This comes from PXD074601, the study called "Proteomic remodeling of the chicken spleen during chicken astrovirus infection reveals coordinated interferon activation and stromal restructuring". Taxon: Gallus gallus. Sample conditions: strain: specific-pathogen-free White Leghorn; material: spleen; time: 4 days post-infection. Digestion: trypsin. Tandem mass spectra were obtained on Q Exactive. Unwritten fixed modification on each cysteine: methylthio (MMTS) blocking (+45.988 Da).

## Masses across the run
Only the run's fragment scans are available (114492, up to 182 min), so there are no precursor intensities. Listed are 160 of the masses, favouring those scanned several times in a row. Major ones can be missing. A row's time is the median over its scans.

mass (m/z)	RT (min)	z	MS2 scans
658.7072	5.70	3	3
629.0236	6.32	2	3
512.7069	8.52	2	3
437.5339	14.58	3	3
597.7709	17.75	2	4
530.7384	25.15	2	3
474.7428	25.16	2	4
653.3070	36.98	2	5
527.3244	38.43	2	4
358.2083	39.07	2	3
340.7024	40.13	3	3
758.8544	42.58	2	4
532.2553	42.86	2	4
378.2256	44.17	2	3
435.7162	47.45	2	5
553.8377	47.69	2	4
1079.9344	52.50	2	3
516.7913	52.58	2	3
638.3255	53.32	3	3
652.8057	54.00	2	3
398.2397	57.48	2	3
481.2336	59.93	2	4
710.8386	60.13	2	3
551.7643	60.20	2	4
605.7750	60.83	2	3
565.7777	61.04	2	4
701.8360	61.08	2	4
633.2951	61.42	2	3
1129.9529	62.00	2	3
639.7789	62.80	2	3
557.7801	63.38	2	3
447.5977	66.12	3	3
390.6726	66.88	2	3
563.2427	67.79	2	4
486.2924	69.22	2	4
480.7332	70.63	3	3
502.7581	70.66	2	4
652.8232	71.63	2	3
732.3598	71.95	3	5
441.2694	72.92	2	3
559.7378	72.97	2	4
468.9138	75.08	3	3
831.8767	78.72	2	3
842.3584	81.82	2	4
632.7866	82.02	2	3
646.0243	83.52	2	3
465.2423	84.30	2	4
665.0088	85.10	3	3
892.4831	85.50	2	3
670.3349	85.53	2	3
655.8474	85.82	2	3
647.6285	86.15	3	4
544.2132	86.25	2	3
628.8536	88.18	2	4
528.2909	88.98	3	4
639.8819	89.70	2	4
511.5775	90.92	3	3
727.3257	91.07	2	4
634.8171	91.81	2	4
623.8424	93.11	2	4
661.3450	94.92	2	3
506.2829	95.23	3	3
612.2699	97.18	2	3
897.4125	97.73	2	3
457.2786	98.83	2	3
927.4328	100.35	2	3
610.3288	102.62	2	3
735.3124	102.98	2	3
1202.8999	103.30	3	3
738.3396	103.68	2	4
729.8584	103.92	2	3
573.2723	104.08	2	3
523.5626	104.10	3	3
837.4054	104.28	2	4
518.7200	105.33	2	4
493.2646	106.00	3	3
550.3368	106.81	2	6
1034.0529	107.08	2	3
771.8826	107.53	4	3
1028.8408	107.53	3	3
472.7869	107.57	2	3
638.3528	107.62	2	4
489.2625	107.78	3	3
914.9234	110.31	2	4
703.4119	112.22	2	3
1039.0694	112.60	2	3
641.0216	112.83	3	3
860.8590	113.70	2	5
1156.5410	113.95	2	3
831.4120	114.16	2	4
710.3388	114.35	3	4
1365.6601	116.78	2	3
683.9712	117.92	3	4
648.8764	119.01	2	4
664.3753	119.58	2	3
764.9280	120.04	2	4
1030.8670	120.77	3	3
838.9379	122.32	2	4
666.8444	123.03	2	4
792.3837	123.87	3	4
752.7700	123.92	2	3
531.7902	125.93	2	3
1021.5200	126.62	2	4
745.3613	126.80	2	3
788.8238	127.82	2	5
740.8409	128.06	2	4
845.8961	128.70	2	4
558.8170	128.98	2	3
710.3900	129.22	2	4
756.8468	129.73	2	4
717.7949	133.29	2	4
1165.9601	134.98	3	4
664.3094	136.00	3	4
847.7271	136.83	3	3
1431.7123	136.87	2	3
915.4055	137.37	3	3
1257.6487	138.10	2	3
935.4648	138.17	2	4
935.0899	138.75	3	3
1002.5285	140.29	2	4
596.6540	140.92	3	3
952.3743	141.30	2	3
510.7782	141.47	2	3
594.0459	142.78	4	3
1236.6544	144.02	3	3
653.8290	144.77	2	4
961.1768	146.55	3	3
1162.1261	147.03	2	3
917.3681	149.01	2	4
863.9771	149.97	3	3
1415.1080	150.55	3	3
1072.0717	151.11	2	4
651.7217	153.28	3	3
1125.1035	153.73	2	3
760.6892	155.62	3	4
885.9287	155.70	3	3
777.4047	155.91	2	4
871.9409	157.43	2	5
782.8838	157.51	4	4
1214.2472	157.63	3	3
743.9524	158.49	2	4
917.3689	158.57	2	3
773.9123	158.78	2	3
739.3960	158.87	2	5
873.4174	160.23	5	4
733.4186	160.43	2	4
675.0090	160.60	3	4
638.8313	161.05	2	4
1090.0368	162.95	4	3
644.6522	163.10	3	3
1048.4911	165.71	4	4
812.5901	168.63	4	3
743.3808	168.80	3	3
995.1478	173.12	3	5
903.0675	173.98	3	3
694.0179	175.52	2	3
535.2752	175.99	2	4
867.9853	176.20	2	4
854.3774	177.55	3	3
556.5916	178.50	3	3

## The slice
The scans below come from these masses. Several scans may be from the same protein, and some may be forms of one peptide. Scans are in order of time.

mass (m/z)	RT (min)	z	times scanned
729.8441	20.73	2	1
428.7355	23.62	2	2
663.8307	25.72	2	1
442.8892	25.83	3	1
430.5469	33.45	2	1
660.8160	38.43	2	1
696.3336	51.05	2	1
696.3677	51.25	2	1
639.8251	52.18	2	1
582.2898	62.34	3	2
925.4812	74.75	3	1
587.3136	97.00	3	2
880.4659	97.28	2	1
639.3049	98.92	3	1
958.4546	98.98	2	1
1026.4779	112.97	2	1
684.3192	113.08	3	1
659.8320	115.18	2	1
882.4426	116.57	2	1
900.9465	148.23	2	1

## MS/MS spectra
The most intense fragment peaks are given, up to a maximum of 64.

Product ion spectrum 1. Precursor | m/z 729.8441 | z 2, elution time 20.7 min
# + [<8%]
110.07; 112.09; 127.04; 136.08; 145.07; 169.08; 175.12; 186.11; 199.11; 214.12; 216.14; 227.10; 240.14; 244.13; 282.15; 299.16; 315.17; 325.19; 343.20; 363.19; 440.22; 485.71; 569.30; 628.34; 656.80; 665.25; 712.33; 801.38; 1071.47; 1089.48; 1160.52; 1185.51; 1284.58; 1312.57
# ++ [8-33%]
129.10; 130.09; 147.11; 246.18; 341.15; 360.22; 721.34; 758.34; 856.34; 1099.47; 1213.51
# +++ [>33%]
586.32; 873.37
Call: RENQTEDPENVK
Confidence: confident
Peak assignments:
112.09,immonium R-NH3
130.09,y1-NH3
147.11,y1
199.11,PE-CO internal
214.12,NV internal
227.10,PE internal
246.18,y2
341.15,PEN internal
343.20,y3-NH3
360.22,y3
440.22,PENV internal
485.71,b8²⁺
569.30,y5-NH3
586.32,y5
656.80,b11²⁺
721.34,prec-NH3²⁺
758.34,b6
856.34,b7-NH3
873.37,b7
1071.47,a9
1099.47,b9
1185.51,a10
1213.51,b10
1284.58,y11-H2O
1312.57,b11

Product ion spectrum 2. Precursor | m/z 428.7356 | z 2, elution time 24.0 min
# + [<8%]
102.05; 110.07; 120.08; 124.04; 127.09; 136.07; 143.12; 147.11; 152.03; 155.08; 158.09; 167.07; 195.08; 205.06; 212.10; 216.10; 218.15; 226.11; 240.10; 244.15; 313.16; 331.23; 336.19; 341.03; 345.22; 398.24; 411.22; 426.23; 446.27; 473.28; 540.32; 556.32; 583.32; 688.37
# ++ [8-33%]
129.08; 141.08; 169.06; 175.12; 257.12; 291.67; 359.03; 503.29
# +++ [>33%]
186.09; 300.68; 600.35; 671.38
Call: GQAPGTGLR
Confidence: confident
Peak assignments:
127.09,PG-CO internal
155.08,PG internal
158.09,a2
169.06,b2-NH3
175.12,y1
186.09,b2
216.10,GTG internal
240.10,b3-NH3
257.12,b3
291.67,y6-H2O²⁺
300.68,y6²⁺
336.19,y7²⁺
345.22,y3
426.23,PGTGL internal
446.27,y4
503.29,y5
583.32,y6-NH3
600.35,y6
671.38,y7

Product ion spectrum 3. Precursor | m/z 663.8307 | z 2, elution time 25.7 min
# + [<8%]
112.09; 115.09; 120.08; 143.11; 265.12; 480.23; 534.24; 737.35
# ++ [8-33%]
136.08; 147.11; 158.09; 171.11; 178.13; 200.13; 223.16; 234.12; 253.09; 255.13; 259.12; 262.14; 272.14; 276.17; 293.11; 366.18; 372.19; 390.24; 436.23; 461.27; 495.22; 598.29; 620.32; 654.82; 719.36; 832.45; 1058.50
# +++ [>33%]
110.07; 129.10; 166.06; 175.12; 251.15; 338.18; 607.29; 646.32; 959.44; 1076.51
Call: LHDELEEAKDK
Confidence: confident
Peak assignments:
110.07,immonium H
129.10,y1-H2O
147.11,y1
223.16,a2
251.15,b2
262.14,y2
338.18,a3
366.18,b3
390.24,y3
461.27,y4
495.22,b4
598.29,y10-H2O²⁺
607.29,y10²⁺
654.82,prec-H2O²⁺
719.36,y6
737.35,b6
832.45,y7
1058.50,y9-H2O
1076.51,y9

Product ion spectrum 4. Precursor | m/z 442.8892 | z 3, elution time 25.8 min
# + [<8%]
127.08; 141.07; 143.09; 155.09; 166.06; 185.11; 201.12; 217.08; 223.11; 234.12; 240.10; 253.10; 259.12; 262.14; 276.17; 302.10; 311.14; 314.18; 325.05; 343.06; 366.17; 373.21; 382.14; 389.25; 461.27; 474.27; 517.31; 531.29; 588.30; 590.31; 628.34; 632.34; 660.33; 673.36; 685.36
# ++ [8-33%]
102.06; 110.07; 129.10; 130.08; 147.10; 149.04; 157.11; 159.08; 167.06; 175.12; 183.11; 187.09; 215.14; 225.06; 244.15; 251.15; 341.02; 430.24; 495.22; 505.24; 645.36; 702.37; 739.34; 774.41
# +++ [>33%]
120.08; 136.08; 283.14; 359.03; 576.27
Same neutral mass as scan 3, in a different charge state and at about the same time. The peaks in common include scan 3's b2, b3, b4, y2 and y4.
Call: LHDELEEAKDK
Confidence: fairly confident
Peak assignments:
102.06,immonium E
110.07,immonium H
251.15,b2
262.14,y2
366.17,b3
373.21,y3-NH3
461.27,y4
495.22,b4
590.31,y5

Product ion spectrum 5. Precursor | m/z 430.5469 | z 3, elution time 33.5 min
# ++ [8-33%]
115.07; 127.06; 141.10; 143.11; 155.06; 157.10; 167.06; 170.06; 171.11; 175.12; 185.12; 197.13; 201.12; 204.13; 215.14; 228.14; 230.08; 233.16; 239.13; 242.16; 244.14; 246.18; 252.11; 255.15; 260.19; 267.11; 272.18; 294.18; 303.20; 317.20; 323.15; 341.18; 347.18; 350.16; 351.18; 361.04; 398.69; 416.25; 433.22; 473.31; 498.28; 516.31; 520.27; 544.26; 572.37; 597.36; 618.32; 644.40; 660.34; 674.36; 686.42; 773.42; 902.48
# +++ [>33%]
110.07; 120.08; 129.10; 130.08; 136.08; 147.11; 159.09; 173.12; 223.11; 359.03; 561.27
Call: SYHEEFRPPK
Confidence: confident
Peak assignments:
110.07,immonium H
120.08,immonium F
136.08,immonium Y
147.11,y1
223.11,a2
347.18,y8³⁺
498.28,FRPP internal
520.27,y8²⁺
644.40,y5
773.42,y6
902.48,y7

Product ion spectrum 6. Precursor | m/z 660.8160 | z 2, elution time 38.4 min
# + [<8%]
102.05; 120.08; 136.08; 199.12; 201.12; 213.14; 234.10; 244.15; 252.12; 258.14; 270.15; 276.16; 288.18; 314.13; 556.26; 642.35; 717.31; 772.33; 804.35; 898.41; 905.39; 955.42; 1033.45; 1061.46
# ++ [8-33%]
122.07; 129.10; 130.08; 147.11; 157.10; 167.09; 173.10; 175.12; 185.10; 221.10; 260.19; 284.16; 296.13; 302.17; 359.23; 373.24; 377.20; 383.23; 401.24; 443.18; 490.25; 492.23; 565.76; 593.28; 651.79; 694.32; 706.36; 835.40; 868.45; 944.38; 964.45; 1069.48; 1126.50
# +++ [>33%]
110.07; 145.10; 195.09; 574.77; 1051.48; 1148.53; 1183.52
Call: TAPSEELTDTEK
Confidence: fairly confident
Peak assignments:
102.05,immonium E
129.10,y1-H2O
145.10,a2
147.11,y1
258.14,y2-H2O
270.15,b3
276.16,y2
296.13,PSE-H2O internal
314.13,PSE internal
377.20,y3
443.18,PSEE internal
492.23,y4
556.26,PSEEL internal
565.76,y10-H2O²⁺
574.77,y10²⁺
593.28,y5
706.36,y6
835.40,y7
964.45,y8
1051.48,y9
1148.53,y10

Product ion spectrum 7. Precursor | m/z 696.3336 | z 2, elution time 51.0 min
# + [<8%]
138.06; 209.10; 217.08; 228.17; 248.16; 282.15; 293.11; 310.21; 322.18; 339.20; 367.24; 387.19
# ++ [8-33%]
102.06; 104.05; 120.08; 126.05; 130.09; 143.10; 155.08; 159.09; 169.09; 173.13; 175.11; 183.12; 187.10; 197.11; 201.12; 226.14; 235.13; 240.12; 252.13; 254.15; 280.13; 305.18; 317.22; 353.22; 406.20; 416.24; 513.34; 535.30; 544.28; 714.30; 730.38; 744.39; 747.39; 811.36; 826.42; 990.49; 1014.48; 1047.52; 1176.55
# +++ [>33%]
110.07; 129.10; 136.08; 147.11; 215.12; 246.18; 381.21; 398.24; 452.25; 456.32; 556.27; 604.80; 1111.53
Call: VDEGGWNTVQGTK picked at isotope +1
Confidence: fairly confident
Peak assignments:
102.06,immonium E
130.09,y1-NH3
147.11,y1
159.09,immonium W
248.16,y2
305.18,y3
730.38,y7-NH3
747.39,y7
990.49,y9
1047.52,y10
1176.55,y11

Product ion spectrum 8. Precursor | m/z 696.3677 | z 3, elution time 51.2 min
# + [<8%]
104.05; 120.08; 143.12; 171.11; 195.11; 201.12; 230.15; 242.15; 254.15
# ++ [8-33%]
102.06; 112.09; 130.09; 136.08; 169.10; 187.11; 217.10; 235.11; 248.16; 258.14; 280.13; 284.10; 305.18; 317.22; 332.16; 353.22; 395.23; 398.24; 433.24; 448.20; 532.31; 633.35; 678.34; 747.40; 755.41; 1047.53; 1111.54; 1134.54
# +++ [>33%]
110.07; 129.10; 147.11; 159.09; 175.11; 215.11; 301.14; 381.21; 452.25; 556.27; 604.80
Call: RPGVQRVDEGGWNTVQGTK picked at isotope +3
Confidence: fairly confident
Peak assignments:
112.09,immonium R-NH3
130.09,y1-NH3
147.11,y1
159.09,immonium W
230.15,y2-H2O
248.16,y2
254.15,PGV internal
258.14,y5-NH3²⁺
305.18,y3
433.24,y4
532.31,y5
633.35,y6
747.40,y7
1047.53,y10

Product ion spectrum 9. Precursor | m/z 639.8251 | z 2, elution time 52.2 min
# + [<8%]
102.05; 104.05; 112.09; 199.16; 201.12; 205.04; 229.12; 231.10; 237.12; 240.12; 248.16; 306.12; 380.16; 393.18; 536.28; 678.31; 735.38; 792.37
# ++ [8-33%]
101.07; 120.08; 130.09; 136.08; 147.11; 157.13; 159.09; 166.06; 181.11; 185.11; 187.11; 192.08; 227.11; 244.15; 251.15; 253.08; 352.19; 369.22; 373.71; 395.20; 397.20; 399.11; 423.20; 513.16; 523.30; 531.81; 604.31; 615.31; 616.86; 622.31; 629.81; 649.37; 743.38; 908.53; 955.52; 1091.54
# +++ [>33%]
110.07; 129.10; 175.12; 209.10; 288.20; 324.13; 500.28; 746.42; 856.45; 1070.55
Call: AHDVLQDPDLR
Confidence: confident
Peak assignments:
101.07,immonium Q
110.07,immonium H
112.09,immonium R-NH3
175.12,y1
181.11,a2
201.12,DL-CO internal
209.10,b2
229.12,DL internal
288.20,y2
306.12,b3-H2O
324.13,b3
395.20,a4
423.20,b4
500.28,y4
536.28,b5
604.31,y10²⁺
615.31,y5
743.38,y6
856.45,y7
955.52,y8
1070.55,y9

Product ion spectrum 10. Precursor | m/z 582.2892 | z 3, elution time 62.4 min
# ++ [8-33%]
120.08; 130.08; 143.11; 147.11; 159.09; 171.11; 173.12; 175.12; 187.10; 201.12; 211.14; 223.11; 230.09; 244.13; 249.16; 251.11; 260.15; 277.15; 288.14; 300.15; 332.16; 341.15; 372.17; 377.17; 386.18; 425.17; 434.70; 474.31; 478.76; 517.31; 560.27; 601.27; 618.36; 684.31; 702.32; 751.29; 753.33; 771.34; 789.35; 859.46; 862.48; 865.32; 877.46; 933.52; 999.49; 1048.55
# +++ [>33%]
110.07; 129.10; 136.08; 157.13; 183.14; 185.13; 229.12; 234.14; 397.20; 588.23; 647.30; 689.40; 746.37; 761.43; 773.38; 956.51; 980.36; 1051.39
Call: AYHTQTSPLVSYYSK
Confidence: confident
Peak assignments:
110.07,immonium H
136.08,immonium Y
147.11,y1
234.14,y2
386.18,b7-H2O²⁺
397.20,y3
434.70,b8-H2O²⁺
478.76,y8²⁺
560.27,y4
601.27,b5
647.30,y5
684.31,b6-H2O
702.32,b6
746.37,y6
771.34,b7-H2O
789.35,b7
859.46,y7
956.51,y8
999.49,b9
Likely interfering peptide: IDATAATALASR (2+, m/z 580.82): y1 175.12, b2 229.12, b3 300.15, y5 517.31, y6 618.36, y7 689.40

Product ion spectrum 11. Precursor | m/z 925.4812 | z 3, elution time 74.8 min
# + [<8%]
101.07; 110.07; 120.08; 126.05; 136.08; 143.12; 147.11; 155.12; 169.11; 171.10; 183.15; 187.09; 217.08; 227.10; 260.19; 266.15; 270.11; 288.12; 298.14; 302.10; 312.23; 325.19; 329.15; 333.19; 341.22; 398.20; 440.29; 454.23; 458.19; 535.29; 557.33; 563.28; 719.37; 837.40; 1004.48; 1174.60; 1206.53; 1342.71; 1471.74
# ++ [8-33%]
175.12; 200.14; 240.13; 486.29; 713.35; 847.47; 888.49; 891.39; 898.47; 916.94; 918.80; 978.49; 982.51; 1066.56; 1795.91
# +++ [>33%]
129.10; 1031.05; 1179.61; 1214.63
Call: ESAKPEAPPAPVQEKPLLSEEEIER picked at isotope +1
Confidence: confident
Peak assignments:
101.07,immonium Q
175.12,y1
200.14,AK internal
217.08,b2
227.10,PE internal
266.15,APP internal
270.11,b3-H2O
288.12,b3
298.14,PEA internal
325.19,PVQ internal
398.20,b4-H2O
454.23,b9²⁺
563.28,PEAPPA internal
713.35,b7
891.39,y7
898.47,y15²⁺
978.49,b10
982.51,y17²⁺
1004.48,y8
1031.05,y18²⁺
1066.56,y19²⁺
1174.60,b12
1179.61,y21²⁺
1214.63,y10
1342.71,y11
1471.74,y12
1795.91,y15

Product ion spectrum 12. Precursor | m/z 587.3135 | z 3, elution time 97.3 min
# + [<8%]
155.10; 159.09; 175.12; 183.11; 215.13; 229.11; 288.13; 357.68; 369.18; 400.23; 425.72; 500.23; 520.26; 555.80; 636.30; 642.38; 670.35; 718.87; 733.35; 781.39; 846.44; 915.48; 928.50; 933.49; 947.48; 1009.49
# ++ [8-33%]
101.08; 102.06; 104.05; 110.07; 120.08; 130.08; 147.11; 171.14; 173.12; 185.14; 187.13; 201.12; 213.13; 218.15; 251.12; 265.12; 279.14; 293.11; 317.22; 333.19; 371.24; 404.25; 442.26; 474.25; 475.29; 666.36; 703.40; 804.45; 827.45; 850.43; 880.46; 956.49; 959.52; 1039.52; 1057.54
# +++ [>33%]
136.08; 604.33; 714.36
Call: TIRPMDIETVEASVAK
Confidence: confident
Peak assignments:
102.06,immonium E
104.05,immonium M
218.15,y2
317.22,y3
357.68,b6²⁺
371.24,b3
404.25,y4
475.29,y5
500.23,RPMD internal
604.33,y6
703.40,y7
714.36,b6
804.45,y8
827.45,b7
915.48,y9-H2O
928.50,a8
933.49,y9
956.49,b8
1039.52,b9-H2O
1057.54,b9

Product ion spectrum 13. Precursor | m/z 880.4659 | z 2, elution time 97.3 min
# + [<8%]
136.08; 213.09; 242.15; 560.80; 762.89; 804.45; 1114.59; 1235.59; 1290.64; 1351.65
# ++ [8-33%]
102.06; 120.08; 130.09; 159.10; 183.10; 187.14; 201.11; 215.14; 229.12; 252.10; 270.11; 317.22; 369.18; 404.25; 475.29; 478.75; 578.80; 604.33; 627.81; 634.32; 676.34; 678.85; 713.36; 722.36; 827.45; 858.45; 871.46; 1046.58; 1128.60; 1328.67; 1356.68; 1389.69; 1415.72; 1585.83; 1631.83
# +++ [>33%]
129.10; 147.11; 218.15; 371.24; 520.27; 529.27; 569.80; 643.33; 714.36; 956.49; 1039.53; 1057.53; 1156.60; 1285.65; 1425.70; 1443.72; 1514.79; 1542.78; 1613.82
The same neutral mass as scan 12, in a different charge state and at about the same time. Recurring here: scan 12's b8, b9, y2, y3, y4, y5, y6 and y8.
Call: TIRPMDIETVEASVAK
Confidence: confident
Peak assignments:
102.06,immonium E
129.10,y1-H2O
130.09,y1-NH3
147.11,y1
215.14,b2
218.15,y2
229.12,DI internal
317.22,y3
371.24,b3
404.25,y4
475.29,y5
478.75,b8²⁺
520.27,b9-H2O²⁺
529.27,b9²⁺
569.80,b10-H2O²⁺
578.80,b10²⁺
604.33,y6
634.32,b11-H2O²⁺
643.33,b11²⁺
678.85,b12²⁺
713.36,b13-H2O²⁺
714.36,b6
722.36,b13²⁺
762.89,b14-H2O²⁺
804.45,y8
827.45,b7
871.46,prec-H2O²⁺
956.49,b8
1039.53,b9-H2O
1046.58,y10
1057.53,b9
1128.60,a10
1156.60,b10
1285.65,b11
1356.68,b12
1389.69,y13
1415.72,a13
1425.70,b13-H2O
1443.72,b13
1514.79,a14
1542.78,b14
1585.83,a15
1613.82,b15

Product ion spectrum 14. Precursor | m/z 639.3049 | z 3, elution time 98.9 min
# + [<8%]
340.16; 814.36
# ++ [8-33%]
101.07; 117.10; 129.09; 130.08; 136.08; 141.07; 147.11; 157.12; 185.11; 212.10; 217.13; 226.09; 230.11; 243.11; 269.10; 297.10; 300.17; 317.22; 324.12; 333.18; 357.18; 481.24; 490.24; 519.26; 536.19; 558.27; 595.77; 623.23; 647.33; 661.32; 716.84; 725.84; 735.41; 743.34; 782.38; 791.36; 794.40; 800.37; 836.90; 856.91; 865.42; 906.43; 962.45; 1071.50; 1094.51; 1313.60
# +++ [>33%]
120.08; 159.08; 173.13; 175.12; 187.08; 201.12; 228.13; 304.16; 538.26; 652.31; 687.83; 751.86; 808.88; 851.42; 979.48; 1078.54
Call: DALNQALDEELERDER
Confidence: confident
Peak assignments:
159.08,a2
175.12,y1
304.16,y2
538.26,y8²⁺
595.77,y9²⁺
652.31,y10²⁺
687.83,y11²⁺
743.34,y12-NH3²⁺
751.86,y12²⁺
800.37,y13-NH3²⁺
808.88,y13²⁺
856.91,y14-NH3²⁺
865.42,y14²⁺

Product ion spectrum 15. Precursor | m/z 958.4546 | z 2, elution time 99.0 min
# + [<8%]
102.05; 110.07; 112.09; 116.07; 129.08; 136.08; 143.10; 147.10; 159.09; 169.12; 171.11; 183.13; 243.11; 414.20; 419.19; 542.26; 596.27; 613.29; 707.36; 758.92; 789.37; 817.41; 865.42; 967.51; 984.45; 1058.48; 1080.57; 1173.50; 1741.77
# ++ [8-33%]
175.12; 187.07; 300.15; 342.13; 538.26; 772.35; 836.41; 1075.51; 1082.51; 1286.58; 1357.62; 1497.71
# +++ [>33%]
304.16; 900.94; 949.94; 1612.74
Same neutral mass as scan 14, in a different charge state and at about the same time. The peaks in common include scan 14's y1, y2, y8²⁺ and y14²⁺.
Call: DALNQALDEELERDER
Confidence: confident
Peak assignments:
102.05,immonium E
112.09,immonium R-NH3
175.12,y1
187.07,b2
300.15,b3
304.16,y2
414.20,b4
419.19,y3
538.26,y8²⁺
542.26,b5
596.27,b6-NH3
613.29,b6
817.41,y6
865.42,y14²⁺
900.94,y15²⁺
949.94,prec-NH3²⁺
1058.48,y8-NH3
1075.51,y8
1173.50,y9-NH3
1286.58,y10-NH3
1357.62,y11-NH3
1497.71,b13
1612.74,b14
1741.77,b15

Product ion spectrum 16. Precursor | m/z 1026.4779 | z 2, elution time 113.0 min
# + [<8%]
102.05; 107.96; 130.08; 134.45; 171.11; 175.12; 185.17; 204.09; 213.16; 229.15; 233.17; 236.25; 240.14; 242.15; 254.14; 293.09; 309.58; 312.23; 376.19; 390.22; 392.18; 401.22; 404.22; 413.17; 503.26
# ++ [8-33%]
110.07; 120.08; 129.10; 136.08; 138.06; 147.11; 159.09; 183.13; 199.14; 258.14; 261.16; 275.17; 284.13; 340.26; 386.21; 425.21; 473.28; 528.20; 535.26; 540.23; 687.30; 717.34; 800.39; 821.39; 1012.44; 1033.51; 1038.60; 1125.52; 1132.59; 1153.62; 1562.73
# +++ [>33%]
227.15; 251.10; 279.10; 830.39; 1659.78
Call: DYLPEGEDVHTFLMEQK picked at isotope +1
Confidence: confident
Peak assignments:
110.07,immonium H
120.08,immonium F
129.10,y1-H2O
136.08,immonium Y
147.11,y1
233.17,FL-CO internal
251.10,a2
258.14,y2-NH3
261.16,FL internal
275.17,y2
279.10,b2
284.13,PEG internal
386.21,y3-H2O
392.18,b3
404.22,y3
413.17,PEGE internal
503.26,YLPE internal
528.20,PEGED internal
535.26,y4
717.34,y12²⁺
821.39,y14-H2O²⁺
830.39,y14²⁺
1033.51,y8
1132.59,y9
1562.73,y13
1659.78,y14

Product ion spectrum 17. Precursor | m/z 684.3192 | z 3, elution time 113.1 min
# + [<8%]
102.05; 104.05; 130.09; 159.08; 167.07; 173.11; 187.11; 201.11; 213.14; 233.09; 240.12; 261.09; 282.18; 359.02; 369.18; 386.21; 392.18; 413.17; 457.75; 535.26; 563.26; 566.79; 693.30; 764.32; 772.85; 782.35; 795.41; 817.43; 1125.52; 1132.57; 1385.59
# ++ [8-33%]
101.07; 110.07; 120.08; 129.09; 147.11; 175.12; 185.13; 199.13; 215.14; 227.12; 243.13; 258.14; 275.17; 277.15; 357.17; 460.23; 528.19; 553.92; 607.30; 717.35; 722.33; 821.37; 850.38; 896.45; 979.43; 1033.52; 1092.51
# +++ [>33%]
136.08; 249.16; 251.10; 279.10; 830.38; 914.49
Call: DYLPEGEDVHTFLMEQK
Confidence: confident
Peak assignments:
104.05,immonium M
110.07,immonium H
120.08,immonium F
130.09,y1-NH3
136.08,immonium Y
251.10,a2
261.09,b2-H2O
275.17,y2
279.10,b2
386.21,y3-H2O
392.18,b3
413.17,PEGE internal
528.19,PEGED internal
535.26,y4
553.92,y14³⁺
566.79,y9²⁺
693.30,b12-H2O²⁺
717.35,y12²⁺
772.85,y13-H2O²⁺
795.41,y6
821.37,y14-H2O²⁺
830.38,y14²⁺
896.45,y7
1033.52,y8
1132.57,y9
1385.59,b12-H2O
Likely interfering peptide: YLLEQDFPGMR (2+, m/z 684.83): b2 277.15, y4 460.23, y5 607.30, y6 722.33, y7 850.38, y8 979.43, y9 1092.51

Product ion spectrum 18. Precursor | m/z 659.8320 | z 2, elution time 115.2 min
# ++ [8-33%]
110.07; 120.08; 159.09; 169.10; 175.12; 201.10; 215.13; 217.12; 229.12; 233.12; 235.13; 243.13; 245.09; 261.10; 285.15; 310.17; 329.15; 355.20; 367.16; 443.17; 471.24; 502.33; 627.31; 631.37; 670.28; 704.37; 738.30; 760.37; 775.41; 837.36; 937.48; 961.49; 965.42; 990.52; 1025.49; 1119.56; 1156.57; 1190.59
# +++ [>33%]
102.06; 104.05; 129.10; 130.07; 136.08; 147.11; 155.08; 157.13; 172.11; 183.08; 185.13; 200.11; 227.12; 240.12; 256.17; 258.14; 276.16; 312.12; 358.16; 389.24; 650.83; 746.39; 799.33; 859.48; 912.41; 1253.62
Call: QAEMLDELLEK
Confidence: confident
Peak assignments:
102.06,immonium E
104.05,immonium M
147.11,y1
172.11,a2
200.11,b2
276.16,y2
312.12,b3-NH3
329.15,b3
358.16,LDE internal
389.24,y3
502.33,y4
631.37,y5
650.83,prec-H2O²⁺
670.28,b6-H2O
746.39,y6
799.33,b7-H2O
859.48,y7
912.41,b8-H2O
990.52,y8
1025.49,b9-H2O
1119.56,y9
1190.59,y10
Likely interfering peptide: LAALPEKPPAIDWTYYK (3+, m/z 659.36): b3 256.17, y5 760.37, y9 1156.57, y10 1253.62

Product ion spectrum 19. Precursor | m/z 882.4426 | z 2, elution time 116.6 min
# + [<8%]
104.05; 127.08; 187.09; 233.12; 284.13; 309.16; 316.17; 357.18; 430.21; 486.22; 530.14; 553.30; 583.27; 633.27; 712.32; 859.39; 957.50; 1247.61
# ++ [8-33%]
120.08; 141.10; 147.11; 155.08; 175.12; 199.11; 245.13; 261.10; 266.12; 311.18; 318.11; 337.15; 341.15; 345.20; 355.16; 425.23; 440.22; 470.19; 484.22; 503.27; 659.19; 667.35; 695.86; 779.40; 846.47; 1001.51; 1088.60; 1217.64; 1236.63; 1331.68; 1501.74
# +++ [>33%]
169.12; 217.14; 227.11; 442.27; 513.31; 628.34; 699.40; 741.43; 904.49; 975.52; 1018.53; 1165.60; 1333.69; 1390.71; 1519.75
Call: IMEGPAFNYLDAPAVR
Confidence: confident
Peak assignments:
104.05,immonium M
120.08,immonium F
155.08,GP internal
175.12,y1
217.14,a2
245.13,b2
316.17,PAF internal
318.11,MEG internal
355.16,EGPA internal
430.21,PAFN internal
513.31,y5
628.34,y6
667.35,y12²⁺
695.86,y13²⁺
741.43,y7
904.49,y8
1001.51,y9-NH3
1018.53,y9
1165.60,y10
1236.63,y11
1333.69,y12
1390.71,y13
1501.74,y14-H2O
1519.75,y14

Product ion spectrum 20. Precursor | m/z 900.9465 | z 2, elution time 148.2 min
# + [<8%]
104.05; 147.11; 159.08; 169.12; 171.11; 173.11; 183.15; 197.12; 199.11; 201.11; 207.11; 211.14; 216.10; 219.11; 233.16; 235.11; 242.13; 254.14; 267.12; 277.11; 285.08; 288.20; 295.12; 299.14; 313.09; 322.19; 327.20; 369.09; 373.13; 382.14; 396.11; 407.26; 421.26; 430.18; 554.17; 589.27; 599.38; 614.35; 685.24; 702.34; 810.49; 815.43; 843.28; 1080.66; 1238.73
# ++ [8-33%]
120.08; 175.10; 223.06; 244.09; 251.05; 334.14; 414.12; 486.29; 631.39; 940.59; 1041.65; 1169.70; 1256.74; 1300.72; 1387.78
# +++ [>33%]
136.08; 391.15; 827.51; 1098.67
Call: TCYMSAGTIPVPIVFR
Confidence: confident
Peak assignments:
104.05,immonium M
120.08,immonium F
136.08,immonium Y
183.15,IP-CO internal
211.14,IP internal
216.10,SAG internal
223.06,a2
251.05,b2
322.19,y2
396.11,b3-H2O
407.26,IPVP internal
414.12,b3
421.26,y3
631.39,y5
810.49,y7-NH3
827.51,y7
843.28,b8-H2O
940.59,y8
1041.65,y9
1080.66,y10-H2O
1098.67,y10
1169.70,y11
1238.73,y12-H2O
1256.74,y12
1387.78,y13

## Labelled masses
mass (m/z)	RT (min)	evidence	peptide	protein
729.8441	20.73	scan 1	RENQTEDPENVK	EIF4G3
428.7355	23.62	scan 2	GQAPGTGLR	AK2
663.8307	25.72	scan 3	LHDELEEAKDK	EIF4G3
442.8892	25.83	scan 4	LHDELEEAKDK	EIF4G3
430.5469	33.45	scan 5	SYHEEFRPPK	AK2
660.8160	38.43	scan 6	TAPSEELTDTEK	EIF4G3
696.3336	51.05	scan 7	VDEGGWNTVQGTK picked at isotope +1	EIF4G3
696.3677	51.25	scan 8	RPGVQRVDEGGWNTVQGTK picked at isotope +3	EIF4G3
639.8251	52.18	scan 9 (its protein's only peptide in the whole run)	AHDVLQDPDLR	GLRX5 (rests on one peptide)
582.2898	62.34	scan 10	AYHTQTSPLVSYYSK	AK2
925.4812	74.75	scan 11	ESAKPEAPPAPVQEKPLLSEEEIER picked at isotope +1	EIF4G3
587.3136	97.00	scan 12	TIRPMDIETVEASVAK	PDHB
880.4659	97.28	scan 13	TIRPMDIETVEASVAK	PDHB
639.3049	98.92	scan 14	DALNQALDEELERDER	PDHB
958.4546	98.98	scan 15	DALNQALDEELERDER	PDHB
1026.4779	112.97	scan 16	DYLPEGEDVHTFLMEQK picked at isotope +1	EIF4G3
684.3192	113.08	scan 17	DYLPEGEDVHTFLMEQK	EIF4G3
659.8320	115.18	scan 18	QAEMLDELLEK	AK2
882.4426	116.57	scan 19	IMEGPAFNYLDAPAVR	PDHB
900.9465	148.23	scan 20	TCYMSAGTIPVPIVFR	PDHB

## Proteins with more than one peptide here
- Scans 1, 3, 4, 6, 7, 8, 11, 16 and 17: 7 peptides of Eukaryotic translation initiation factor 4 gamma 3 (EIF4G3, A0A8V0ZAW7). These scans cover residues 614-625, 904-915, 1039-1049, 1189-1207, 1366-1390 and 1551-1567 of its 1751 residues.
- Scans 2, 5, 10 and 18: 4 peptides of Adenylate kinase 2, mitochondrial (AK2, A0A8V0Z310). These scans cover residues 12-20, 114-124, 158-167 and 196-210 of its 246 residues.
- Scans 12, 13, 14, 15, 19 and 20: 4 peptides of Pyruvate dehydrogenase E1 component subunit beta (PDHB, A0A1D5P1U2). These scans cover residues 37-52, 130-145, 270-285 and 309-324 of its 359 residues.